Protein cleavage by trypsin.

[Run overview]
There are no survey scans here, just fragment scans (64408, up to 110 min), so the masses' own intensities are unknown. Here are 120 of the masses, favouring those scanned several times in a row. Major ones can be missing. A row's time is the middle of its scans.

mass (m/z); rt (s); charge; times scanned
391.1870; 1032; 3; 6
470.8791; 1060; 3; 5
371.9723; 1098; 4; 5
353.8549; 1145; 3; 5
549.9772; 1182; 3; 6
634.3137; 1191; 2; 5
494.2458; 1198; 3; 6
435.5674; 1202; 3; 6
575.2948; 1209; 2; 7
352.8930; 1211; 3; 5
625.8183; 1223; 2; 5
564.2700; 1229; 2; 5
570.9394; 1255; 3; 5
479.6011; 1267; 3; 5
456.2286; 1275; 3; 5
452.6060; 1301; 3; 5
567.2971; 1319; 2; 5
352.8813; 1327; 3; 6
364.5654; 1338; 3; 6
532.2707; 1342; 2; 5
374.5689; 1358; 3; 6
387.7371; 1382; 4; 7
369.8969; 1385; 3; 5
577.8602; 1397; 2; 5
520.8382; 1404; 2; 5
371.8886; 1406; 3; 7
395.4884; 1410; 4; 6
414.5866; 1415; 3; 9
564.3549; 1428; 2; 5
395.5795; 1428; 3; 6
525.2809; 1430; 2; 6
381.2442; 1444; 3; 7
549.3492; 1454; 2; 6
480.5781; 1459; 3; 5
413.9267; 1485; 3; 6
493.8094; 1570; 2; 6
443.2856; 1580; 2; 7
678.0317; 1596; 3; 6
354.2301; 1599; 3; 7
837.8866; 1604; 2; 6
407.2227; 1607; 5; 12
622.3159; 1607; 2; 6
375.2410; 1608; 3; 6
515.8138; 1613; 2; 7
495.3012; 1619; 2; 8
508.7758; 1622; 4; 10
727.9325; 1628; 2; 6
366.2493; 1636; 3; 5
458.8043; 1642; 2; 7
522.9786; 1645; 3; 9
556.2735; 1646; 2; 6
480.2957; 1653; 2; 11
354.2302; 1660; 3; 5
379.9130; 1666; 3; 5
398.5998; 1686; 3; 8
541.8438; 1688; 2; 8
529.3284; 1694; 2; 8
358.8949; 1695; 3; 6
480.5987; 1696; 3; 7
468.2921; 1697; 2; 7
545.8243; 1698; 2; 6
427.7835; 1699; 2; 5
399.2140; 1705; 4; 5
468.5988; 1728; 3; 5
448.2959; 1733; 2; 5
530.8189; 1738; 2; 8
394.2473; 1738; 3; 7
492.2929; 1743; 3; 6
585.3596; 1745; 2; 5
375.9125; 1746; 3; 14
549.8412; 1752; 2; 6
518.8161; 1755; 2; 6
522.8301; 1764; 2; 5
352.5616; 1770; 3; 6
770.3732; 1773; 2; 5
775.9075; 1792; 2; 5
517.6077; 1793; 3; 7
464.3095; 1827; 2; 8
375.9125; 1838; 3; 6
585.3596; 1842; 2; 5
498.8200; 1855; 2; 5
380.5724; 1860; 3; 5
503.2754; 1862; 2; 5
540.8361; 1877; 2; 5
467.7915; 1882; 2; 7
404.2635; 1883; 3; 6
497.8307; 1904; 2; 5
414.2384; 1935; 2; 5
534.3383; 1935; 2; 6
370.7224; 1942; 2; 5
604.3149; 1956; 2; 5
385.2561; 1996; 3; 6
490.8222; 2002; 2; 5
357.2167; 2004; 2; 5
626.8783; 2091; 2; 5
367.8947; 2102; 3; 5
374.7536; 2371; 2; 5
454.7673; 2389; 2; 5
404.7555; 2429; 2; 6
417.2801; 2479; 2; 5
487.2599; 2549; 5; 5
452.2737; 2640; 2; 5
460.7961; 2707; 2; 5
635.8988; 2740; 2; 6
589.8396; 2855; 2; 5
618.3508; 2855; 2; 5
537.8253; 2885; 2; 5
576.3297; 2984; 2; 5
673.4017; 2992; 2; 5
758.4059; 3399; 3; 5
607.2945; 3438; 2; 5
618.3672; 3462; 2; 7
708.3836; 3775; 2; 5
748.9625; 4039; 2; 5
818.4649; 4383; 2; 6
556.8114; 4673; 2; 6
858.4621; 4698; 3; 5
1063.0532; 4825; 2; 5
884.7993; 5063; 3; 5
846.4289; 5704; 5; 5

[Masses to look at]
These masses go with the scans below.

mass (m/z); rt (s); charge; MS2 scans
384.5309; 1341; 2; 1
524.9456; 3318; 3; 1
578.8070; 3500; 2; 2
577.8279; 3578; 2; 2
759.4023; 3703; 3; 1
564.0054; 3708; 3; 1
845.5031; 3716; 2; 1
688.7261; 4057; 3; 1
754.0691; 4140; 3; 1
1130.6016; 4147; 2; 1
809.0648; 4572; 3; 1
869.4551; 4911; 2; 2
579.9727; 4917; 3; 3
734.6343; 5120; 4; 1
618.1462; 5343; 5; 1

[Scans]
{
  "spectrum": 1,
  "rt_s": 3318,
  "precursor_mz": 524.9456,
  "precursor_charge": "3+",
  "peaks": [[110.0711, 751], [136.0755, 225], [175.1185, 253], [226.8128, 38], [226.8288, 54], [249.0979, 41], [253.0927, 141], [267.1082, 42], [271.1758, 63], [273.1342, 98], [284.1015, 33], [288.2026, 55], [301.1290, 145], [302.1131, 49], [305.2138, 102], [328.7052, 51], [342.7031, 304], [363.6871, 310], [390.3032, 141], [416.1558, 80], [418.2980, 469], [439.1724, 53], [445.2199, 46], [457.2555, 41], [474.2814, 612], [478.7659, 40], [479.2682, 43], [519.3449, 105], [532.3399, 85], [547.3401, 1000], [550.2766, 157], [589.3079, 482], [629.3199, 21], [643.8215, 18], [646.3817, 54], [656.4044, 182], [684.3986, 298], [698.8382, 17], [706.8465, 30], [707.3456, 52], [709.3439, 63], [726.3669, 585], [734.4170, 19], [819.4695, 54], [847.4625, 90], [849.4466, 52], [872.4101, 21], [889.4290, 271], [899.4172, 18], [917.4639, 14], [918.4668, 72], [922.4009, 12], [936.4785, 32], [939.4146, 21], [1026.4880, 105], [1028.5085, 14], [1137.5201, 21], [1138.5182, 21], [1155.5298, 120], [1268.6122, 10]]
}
Match: [TMTpro]-IEHYHDWLR
Assignment confidence: very strong, 99%
Interpreted peaks:
y1 175.1185
y2 288.2026
y3 474.2814
y4 589.3079
y5 726.3669
y5^2 363.6871
y6 889.4290
y6^2 445.2199
y7 1026.4880
y8 1155.5298
b1 418.2980
b2 547.3401
b3 684.3986
b3^2 342.7031
b4 847.4625
b6^2 550.2766
y2-NH3 271.1758
y3-NH3 457.2555
y5-NH3 709.3439
y6-NH3 872.4101
y8-H2O 1137.5201
a1 390.3032
a2 519.3449
a3 656.4044
a4 819.4695
int EH-H2O 249.0979
int HD 253.0927
int EH 267.1082
int HY-CO 273.1342
int HY 301.1290
int DW 302.1131
int YHD 416.1558
int HDW 439.1724
imm(H) 110.0711
imm(Y) 136.0755
tag ion 305.2138
y8-H2O+i 1138.5182

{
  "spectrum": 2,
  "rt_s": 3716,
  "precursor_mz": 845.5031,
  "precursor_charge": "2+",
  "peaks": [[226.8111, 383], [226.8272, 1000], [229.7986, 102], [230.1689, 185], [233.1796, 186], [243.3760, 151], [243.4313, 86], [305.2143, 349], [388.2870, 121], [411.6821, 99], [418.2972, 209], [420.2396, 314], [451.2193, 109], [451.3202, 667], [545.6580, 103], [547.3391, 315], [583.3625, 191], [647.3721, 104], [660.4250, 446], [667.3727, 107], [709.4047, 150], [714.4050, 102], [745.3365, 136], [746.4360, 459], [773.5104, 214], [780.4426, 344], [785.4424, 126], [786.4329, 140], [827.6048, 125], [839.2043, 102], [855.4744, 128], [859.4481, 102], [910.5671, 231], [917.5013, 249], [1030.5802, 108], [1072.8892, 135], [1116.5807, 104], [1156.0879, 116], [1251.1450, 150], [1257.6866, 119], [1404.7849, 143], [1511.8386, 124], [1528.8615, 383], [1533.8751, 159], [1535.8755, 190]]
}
Match: [TMTpro]-LEIIHAEEK[TMTpro]
Assignment confidence: very strong, 99%
Interpreted peaks:
y1 451.3202
y3 709.4047
y4 780.4426
y5 917.5013
y6 1030.5802
b1 418.2972
b2 547.3391
b3 660.4250
b4 773.5104
b5 910.5671
tag ion 305.2143

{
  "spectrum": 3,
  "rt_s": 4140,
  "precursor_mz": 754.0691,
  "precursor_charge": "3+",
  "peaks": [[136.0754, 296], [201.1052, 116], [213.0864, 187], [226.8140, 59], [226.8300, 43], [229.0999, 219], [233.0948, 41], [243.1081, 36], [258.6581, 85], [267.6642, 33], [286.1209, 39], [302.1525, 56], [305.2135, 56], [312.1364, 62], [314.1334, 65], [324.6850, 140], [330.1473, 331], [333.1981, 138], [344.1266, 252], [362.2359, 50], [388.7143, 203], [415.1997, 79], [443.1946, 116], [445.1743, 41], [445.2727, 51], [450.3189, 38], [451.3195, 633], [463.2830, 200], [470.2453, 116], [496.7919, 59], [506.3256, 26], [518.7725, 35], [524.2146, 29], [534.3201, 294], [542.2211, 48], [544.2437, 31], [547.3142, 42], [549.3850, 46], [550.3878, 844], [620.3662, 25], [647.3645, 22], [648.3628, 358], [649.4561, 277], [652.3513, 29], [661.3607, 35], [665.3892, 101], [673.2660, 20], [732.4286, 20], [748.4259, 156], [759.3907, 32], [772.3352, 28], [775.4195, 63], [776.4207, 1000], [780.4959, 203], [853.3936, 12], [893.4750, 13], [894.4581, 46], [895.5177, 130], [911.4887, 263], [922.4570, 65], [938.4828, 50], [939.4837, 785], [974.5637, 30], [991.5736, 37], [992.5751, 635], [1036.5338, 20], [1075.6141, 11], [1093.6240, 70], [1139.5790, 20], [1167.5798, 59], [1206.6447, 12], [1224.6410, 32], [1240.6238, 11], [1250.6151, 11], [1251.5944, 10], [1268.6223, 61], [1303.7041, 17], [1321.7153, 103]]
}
Match: [TMTpro]-GTANQYPMTPDMVVK[TMTpro]
Assignment confidence: very strong, 99%
Interpreted peaks:
y1 451.3195
y2 550.3878
y3 649.4561
y4 780.4959
y5 895.5177
y6 992.5751
y6^2 496.7919
y7 1093.6240
y7^2 547.3142
y9 1321.7153
y9^2 661.3607
b1 362.2359
b2 463.2830
b3 534.3201
b4 648.3628
b5 776.4207
b6 939.4837
b7 1036.5338
b8 1167.5798
b9 1268.6223
y6-H2O 974.5637
y7-H2O 1075.6141
y8-H2O 1206.6447
y9-H2O 1303.7041
y9-H2O^2 652.3513
b2-H2O 445.2727
b5-NH3 759.3907
b6-NH3 922.4570
b9-H2O 1250.6151
b9-NH3 1251.5944
a3 506.3256
a4 620.3662
a5 748.4259
a6 911.4887
a8 1139.5790
a9 1240.6238
int PM-CO 201.1052
int PD 213.0864
int PM 229.0999
int MT 233.0948
int NQ 243.1081
int PMT-H2O 312.1364
int TPD 314.1334
int PMT 330.1473
int PDM 344.1266
int PDMV 443.1946
int MTPD 445.1743
int PMTPDM 673.2660
imm(Y) 136.0754
tag ion 305.2135

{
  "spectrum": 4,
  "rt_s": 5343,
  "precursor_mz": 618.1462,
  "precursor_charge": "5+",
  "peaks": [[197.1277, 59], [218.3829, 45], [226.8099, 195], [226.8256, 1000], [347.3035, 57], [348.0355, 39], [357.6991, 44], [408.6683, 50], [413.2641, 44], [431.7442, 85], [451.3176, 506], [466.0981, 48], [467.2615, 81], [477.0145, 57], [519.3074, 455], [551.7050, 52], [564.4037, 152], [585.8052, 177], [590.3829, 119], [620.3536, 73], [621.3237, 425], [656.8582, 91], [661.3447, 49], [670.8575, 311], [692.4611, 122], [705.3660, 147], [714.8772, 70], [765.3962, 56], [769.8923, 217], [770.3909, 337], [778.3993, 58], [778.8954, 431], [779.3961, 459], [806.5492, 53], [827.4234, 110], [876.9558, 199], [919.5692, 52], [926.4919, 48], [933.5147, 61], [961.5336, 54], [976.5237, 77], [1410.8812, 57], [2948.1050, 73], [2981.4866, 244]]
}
Match: [TMTpro]-EETLAQHGAVSEPVVVEMAIGALK[TMTpro]
Assignment confidence: strong, 90%
Interpreted peaks:
y1 451.3176
y2 564.4037
y4 692.4611
b6 976.5237
b8^2 585.8052
b9^2 621.3237
b10^2 670.8575
b12^2 778.8954
b13^2 827.4234
b14^2 876.9558
b15^2 926.4919
b11-H2O^2 705.3660
b12-H2O^2 769.8923
int PV 197.1277
b12-H2O^2+i 770.3909
b12^2+i 779.3961

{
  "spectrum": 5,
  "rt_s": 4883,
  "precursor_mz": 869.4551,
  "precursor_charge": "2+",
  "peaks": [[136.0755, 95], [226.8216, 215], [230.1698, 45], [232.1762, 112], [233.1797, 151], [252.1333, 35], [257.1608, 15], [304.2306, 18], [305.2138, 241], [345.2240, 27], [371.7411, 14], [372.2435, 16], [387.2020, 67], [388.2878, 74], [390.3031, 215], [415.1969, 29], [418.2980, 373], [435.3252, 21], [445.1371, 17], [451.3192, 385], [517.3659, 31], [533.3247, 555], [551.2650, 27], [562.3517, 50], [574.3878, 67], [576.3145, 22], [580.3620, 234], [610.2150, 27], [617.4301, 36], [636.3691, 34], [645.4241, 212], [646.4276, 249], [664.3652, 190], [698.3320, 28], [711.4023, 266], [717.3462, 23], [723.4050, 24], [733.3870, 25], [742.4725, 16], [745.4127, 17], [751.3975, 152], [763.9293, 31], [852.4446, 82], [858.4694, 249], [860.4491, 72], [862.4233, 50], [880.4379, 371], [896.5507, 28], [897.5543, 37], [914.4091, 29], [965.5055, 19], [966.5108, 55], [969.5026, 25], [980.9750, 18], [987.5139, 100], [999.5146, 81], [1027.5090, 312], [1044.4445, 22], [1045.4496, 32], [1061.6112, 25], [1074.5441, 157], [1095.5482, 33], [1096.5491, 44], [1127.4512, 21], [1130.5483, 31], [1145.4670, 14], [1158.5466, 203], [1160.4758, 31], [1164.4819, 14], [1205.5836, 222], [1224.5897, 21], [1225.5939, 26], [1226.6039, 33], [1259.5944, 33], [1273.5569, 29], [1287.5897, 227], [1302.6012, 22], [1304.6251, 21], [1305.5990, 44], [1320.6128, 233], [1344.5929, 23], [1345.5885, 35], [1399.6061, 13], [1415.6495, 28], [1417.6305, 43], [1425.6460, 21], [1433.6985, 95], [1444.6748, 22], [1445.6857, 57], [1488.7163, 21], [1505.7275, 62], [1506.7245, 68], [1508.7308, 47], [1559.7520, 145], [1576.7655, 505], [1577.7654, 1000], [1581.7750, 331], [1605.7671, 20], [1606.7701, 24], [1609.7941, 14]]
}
Match: [TMTpro]-IDMSEFMEK[TMTpro]
Assignment confidence: very strong, 99%
Interpreted peaks:
y1 451.3192
y2 580.3620
y3 711.4023
y4 858.4694
y5 987.5139
y6 1074.5441
y7 1205.5836
y8 1320.6128
b1 418.2980
b2 533.3247
b3 664.3652
b4 751.3975
b5 880.4379
b6 1027.5090
b7 1158.5466
b8 1287.5897
y2-H2O 562.3517
y5-H2O 969.5026
y8-H2O 1302.6012
b4-H2O 733.3870
b5-H2O 862.4233
a1 390.3031
a3 636.3691
a4 723.4050
a5 852.4446
a6 999.5146
a7 1130.5483
a8 1259.5944
parent-H2O^2 860.4491
tag ion 305.2138

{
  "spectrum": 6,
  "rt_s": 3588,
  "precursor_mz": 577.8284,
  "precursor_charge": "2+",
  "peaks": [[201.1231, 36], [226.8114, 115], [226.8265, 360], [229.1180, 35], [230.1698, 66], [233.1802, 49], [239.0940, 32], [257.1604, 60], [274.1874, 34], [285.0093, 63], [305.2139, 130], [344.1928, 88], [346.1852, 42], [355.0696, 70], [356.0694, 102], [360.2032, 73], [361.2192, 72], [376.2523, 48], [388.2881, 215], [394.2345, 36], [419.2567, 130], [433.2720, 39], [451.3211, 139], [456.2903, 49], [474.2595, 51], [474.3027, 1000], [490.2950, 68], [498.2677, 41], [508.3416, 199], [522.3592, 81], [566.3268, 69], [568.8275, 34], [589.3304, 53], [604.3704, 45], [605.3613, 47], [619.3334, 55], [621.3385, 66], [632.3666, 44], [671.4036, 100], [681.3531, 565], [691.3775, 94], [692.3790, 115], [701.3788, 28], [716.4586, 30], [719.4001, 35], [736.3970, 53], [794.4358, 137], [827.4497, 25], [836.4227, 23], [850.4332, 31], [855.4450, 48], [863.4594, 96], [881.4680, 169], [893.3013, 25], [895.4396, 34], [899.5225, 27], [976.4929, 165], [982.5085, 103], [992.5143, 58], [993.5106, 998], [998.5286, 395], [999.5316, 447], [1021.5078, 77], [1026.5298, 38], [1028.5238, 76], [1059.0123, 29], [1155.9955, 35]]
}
Match: [TMTpro]-NFDLSVR
Assignment confidence: very strong, 99%
Interpreted peaks:
y2 274.1874
y3 361.2192
y4 474.3027
y5 589.3304
y6 736.3970
b1 419.2567
b2 566.3268
b3 681.3531
b4 794.4358
b5 881.4680
y2-NH3 257.1604
y3-NH3 344.1928
y4-H2O 456.2903
b5-H2O 863.4594
parent-H2O^2 568.8275
tag ion 305.2139

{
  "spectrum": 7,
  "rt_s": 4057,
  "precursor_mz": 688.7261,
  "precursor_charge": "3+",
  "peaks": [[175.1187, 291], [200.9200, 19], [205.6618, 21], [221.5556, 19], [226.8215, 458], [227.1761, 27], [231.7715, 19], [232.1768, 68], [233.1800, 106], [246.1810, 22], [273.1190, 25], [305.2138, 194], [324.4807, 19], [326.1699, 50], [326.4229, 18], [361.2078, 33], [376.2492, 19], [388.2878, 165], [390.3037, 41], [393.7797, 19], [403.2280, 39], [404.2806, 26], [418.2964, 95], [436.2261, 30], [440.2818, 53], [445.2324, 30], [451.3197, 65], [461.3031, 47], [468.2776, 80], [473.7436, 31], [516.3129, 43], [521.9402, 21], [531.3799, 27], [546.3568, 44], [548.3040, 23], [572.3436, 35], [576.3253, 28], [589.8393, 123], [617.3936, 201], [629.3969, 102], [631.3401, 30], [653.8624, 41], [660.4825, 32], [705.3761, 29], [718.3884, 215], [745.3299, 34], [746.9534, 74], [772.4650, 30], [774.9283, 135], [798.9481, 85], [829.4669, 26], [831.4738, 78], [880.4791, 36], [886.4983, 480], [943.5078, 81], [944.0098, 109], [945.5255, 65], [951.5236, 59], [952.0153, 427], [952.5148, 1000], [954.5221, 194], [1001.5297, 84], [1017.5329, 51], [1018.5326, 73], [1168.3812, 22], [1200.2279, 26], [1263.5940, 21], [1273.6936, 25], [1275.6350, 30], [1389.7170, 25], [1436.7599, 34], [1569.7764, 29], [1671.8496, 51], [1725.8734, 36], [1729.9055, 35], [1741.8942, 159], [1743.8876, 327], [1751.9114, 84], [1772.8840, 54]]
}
Match: [TMTpro]-YYK[TMTpro]DGAEILIDR
Assignment confidence: very strong, 99%
Interpreted peaks:
y1 175.1187
y3 403.2280
y4 516.3129
y5 629.3969
y7 829.4669
y8 886.4983
y9 1001.5297
y11^2 798.9481
b1 468.2776
b2 631.3401
b4^2 589.8393
b6^2 653.8624
b7^2 718.3884
b8^2 774.9283
b9^2 831.4738
b11^2 945.5255
y2-NH3 273.1190
a1 440.2818
tag ion 305.2138

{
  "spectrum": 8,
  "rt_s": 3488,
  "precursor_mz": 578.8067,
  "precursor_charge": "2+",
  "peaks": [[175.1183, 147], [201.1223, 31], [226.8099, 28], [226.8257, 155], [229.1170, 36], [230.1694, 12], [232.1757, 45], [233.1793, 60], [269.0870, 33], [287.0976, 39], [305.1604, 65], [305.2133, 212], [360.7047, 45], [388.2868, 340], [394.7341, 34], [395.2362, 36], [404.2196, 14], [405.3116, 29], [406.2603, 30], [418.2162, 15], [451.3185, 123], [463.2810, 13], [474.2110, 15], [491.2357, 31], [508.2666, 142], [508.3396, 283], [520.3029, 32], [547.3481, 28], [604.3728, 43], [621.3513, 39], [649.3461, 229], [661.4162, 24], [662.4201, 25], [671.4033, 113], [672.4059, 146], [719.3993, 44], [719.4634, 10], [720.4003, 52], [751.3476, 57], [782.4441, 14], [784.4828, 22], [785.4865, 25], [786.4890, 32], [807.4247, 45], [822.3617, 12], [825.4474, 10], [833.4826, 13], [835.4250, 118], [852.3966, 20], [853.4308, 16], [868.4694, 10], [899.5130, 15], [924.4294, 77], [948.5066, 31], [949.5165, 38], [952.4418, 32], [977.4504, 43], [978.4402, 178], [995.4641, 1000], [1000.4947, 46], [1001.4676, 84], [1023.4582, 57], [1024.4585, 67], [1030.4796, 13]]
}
Match: [TMTpro]-TGGEWFR
Assignment confidence: very strong, 99%
Interpreted peaks:
y1 175.1183
y3 508.2666
y6 751.3476
b1 406.2603
b2 463.2810
b3 520.3029
b4 649.3461
b5 835.4250
y2-NH3 305.1604
y3-NH3 491.2357
a4 621.3513
a5 807.4247
tag ion 305.2133

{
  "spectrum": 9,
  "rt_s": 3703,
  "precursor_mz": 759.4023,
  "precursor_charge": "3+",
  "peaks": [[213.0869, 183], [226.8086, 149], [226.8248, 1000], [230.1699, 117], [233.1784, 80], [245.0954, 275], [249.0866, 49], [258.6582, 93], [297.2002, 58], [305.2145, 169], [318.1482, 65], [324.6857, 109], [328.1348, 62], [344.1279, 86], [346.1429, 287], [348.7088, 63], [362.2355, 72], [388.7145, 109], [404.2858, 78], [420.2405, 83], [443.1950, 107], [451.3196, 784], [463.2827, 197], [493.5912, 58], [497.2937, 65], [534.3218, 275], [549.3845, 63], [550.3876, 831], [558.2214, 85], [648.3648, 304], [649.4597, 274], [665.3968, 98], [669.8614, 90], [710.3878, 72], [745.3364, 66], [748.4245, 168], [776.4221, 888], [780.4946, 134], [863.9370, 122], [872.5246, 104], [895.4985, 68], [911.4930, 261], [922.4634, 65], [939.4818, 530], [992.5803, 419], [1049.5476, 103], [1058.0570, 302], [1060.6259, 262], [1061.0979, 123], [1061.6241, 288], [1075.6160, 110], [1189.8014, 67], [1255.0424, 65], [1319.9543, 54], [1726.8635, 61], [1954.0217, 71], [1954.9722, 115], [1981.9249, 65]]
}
Relative to scan 3, this peptide measures about 16.00 Da heavier. Recurring here: scan 3's b4, b5, b6, y1, y2, y3, y4 and y6.
Match: [TMTpro]-GTANQYPM[Oxidation]TPDMVVK[TMTpro]
Assignment confidence: very strong, 99%
Interpreted peaks:
y1 451.3196
y2 550.3876
y3 649.4597
y4 780.4946
y6 992.5803
b1 362.2355
b2 463.2827
b3 534.3218
b4 648.3648
b5 776.4221
b6 939.4818
y7-H2O 1075.6160
b6-NH3 922.4634
a5 748.4245
a6 911.4930
int PD 213.0869
int PM[Oxidation] 245.0954
int PM[Oxidation]T-H2O 328.1348
int PDM 344.1279
int PM[Oxidation]T 346.1429
int PM[Oxidation]TP 443.1950
int PM[Oxidation]TPD 558.2214
tag ion 305.2145

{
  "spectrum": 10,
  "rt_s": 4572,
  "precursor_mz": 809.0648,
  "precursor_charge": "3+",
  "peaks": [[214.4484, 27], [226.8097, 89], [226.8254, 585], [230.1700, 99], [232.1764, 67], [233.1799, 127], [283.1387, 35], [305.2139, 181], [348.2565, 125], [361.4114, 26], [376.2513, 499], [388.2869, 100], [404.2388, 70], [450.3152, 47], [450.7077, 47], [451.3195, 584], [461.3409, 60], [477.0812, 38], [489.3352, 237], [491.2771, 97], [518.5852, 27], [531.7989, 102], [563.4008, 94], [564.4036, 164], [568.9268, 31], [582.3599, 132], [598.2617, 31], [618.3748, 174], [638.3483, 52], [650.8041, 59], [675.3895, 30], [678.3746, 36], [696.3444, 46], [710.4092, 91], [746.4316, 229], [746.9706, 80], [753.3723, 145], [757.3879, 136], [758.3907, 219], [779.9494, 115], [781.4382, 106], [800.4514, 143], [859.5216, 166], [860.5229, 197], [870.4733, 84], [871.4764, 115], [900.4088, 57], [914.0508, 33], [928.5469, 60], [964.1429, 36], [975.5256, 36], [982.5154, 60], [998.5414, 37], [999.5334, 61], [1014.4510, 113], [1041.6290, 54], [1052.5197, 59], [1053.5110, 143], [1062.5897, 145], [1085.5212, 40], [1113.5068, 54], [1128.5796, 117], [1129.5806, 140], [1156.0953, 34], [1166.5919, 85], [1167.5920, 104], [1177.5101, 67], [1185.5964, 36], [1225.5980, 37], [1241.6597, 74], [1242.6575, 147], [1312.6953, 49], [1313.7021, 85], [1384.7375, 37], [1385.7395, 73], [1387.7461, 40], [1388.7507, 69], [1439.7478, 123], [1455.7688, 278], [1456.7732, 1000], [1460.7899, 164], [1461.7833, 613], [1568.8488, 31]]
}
Match: [TMTpro]-ADFDM[Oxidation]NYWPTGPQMK[TMTpro]
Assignment confidence: very strong, 99%
Interpreted peaks:
y1 451.3195
y2 582.3599
y4^2 404.2388
y7 1062.5897
y7^2 531.7989
b1 376.2513
b2 491.2771
b3 638.3483
b4 753.3723
b5 900.4088
b6 1014.4510
b7 1177.5101
a1 348.2565
int GPQ 283.1387
tag ion 305.2139

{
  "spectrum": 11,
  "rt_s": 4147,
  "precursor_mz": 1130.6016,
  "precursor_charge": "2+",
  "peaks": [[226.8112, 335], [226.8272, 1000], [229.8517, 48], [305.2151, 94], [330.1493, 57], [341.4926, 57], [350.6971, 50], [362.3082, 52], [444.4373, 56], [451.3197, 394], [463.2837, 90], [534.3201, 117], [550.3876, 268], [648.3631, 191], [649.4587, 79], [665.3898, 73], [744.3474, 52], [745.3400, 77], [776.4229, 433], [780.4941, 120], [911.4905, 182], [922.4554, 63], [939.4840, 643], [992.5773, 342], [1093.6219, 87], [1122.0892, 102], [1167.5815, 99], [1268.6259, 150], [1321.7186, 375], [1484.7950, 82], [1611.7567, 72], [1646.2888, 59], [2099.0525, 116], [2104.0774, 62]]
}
Same neutral mass as scan 3, in a different charge state and at about the same time. The peaks in common include that scan's b9, y1, y2, y3, y4, y6, y7 and y9.
Match: [TMTpro]-GTANQYPMTPDMVVK[TMTpro]
Assignment confidence: very strong, 99%
Interpreted peaks:
y1 451.3197
y2 550.3876
y3 649.4587
y4 780.4941
y6 992.5773
y7 1093.6219
y9 1321.7186
b2 463.2837
b3 534.3201
b4 648.3631
b5 776.4229
b6 939.4840
b8 1167.5815
b9 1268.6259
b12 1611.7567
b6-NH3 922.4554
a6 911.4905
parent-NH3^2 1122.0892
int PMT 330.1493
tag ion 305.2151

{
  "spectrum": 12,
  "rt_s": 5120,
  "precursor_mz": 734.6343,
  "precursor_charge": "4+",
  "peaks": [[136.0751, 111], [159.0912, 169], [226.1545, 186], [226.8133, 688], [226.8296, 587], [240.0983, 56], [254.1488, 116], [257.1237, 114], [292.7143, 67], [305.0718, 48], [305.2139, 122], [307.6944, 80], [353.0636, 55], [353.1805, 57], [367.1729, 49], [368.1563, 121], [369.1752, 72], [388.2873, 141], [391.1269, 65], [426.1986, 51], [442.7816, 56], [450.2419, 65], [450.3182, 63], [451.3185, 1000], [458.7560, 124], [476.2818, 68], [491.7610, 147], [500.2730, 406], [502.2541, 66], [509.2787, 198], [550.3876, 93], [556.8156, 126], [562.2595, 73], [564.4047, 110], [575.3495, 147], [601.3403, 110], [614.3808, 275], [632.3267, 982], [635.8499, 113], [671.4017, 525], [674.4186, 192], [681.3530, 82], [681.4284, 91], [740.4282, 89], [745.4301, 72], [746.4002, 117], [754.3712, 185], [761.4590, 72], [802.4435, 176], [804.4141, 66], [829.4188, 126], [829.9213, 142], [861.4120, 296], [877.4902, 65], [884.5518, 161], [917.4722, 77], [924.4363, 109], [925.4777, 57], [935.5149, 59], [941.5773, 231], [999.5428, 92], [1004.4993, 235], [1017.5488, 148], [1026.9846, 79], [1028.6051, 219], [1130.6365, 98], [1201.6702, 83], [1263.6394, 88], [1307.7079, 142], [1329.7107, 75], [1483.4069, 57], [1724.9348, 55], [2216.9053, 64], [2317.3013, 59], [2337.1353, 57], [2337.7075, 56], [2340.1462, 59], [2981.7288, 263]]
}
Match: [TMTpro]-AESALRDTDPM[Oxidation]VDWSGPLVVLTSR
Assignment confidence: strong, 90%
Interpreted peaks:
y4 476.2818
y5 575.3495
y6 674.4186
y8 884.5518
y8^2 442.7816
y9 941.5773
y10 1028.6051
y12 1329.7107
b9 1263.6394
b9^2 632.3267
b11^2 754.3712
b13^2 861.4120
imm(W) 159.0912
tag ion 305.2139

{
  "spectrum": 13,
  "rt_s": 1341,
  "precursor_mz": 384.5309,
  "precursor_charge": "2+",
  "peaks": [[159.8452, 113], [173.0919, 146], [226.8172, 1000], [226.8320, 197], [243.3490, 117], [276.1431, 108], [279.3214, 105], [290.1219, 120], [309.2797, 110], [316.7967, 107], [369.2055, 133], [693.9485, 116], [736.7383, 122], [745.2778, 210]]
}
Match: none found

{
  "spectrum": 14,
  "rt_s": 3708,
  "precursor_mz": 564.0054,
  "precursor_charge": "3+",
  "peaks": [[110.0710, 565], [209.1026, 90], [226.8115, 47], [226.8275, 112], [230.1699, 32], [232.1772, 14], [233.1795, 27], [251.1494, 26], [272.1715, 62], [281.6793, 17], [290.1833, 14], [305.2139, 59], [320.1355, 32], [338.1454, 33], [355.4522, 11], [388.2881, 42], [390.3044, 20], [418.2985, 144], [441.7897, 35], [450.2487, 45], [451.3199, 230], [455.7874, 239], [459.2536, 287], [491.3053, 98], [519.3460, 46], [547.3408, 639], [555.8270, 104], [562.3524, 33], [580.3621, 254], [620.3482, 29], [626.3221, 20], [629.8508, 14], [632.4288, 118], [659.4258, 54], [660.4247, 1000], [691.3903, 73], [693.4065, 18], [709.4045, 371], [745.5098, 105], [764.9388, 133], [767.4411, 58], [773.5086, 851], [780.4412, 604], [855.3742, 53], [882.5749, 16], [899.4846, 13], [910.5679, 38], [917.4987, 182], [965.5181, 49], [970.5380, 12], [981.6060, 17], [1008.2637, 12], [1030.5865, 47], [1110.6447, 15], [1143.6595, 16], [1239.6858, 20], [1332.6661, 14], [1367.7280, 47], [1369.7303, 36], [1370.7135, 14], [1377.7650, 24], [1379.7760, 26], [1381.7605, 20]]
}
The same neutral mass as scan 2, at another charge and at about the same time. Recurring here: that scan's b3, b4, b5, y1, y3, y4, y5 and y6.
Match: [TMTpro]-LEIIHAEEK[TMTpro]
Assignment confidence: very strong, 99%
Interpreted peaks:
y1 451.3199
y2 580.3621
y3 709.4045
y4 780.4412
y5 917.4987
y5^2 459.2536
y6 1030.5865
y7 1143.6595
b1 418.2985
b2 547.3408
b3 660.4247
b4 773.5086
b5 910.5679
b5^2 455.7874
b6 981.6060
b6^2 491.3053
b7 1110.6447
b7^2 555.8270
b8 1239.6858
b8^2 620.3482
y2-H2O 562.3524
y2-H2O^2 281.6793
y3-H2O 691.3903
y5-H2O 899.4846
y5-H2O^2 450.2487
a1 390.3044
a2 519.3460
a3 632.4288
a4 745.5098
a5 882.5749
int HA 209.1026
int IH 251.1494
int HAE-H2O 320.1355
int HAE 338.1454
imm(H) 110.0710
tag ion 305.2139

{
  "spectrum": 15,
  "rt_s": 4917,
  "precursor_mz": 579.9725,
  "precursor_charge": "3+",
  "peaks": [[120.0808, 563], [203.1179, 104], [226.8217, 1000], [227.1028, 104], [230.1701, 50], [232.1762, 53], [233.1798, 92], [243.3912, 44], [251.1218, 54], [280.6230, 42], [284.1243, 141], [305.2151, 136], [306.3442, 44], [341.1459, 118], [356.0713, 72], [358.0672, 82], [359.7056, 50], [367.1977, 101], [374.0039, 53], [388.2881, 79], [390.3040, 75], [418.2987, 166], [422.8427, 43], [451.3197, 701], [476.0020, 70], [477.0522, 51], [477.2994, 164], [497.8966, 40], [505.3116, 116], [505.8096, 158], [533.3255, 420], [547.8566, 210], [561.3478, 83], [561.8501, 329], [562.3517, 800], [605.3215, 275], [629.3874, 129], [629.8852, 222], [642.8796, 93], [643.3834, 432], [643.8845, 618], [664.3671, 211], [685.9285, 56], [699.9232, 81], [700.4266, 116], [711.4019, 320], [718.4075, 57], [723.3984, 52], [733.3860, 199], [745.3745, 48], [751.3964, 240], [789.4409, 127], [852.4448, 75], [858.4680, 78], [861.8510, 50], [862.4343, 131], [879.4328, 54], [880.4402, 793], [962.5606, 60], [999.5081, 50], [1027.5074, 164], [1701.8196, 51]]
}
The same neutral mass as scan 5, in a different charge state. The peaks in common include that scan's b2, b3, b4, b5, b6, y1, y3 and y4.
Match: [TMTpro]-IDMSEFMEK[TMTpro]
Assignment confidence: very strong, 99%
Interpreted peaks:
y1 451.3197
y3 711.4019
y4 858.4680
b1 418.2987
b2 533.3255
b3 664.3671
b4 751.3964
b5 880.4402
b6 1027.5074
y2-H2O 562.3517
b4-H2O 733.3860
b5-H2O 862.4343
a1 390.3040
a4 723.3984
a5 852.4448
a6 999.5081
imm(F) 120.0808
tag ion 305.2151

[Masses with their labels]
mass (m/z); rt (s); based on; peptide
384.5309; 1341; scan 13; unassigned
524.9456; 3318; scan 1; [TMTpro]-IEHYHDWLR
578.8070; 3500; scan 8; [TMTpro]-TGGEWFR
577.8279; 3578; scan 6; [TMTpro]-NFDLSVR
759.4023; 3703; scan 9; [TMTpro]-GTANQYPM[Oxidation]TPDMVVK[TMTpro]
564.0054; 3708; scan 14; [TMTpro]-LEIIHAEEK[TMTpro]
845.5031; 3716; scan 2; [TMTpro]-LEIIHAEEK[TMTpro]
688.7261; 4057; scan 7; [TMTpro]-YYK[TMTpro]DGAEILIDR
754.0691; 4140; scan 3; [TMTpro]-GTANQYPMTPDMVVK[TMTpro]
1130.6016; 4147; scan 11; [TMTpro]-GTANQYPMTPDMVVK[TMTpro]
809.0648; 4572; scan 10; [TMTpro]-ADFDM[Oxidation]NYWPTGPQMK[TMTpro]
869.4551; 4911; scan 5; [TMTpro]-IDMSEFMEK[TMTpro]
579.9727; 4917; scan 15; [TMTpro]-IDMSEFMEK[TMTpro]
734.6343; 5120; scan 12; [TMTpro]-AESALRDTDPM[Oxidation]VDWSGPLVVLTSR
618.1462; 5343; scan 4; [TMTpro]-EETLAQHGAVSEPVVVEMAIGALK[TMTpro]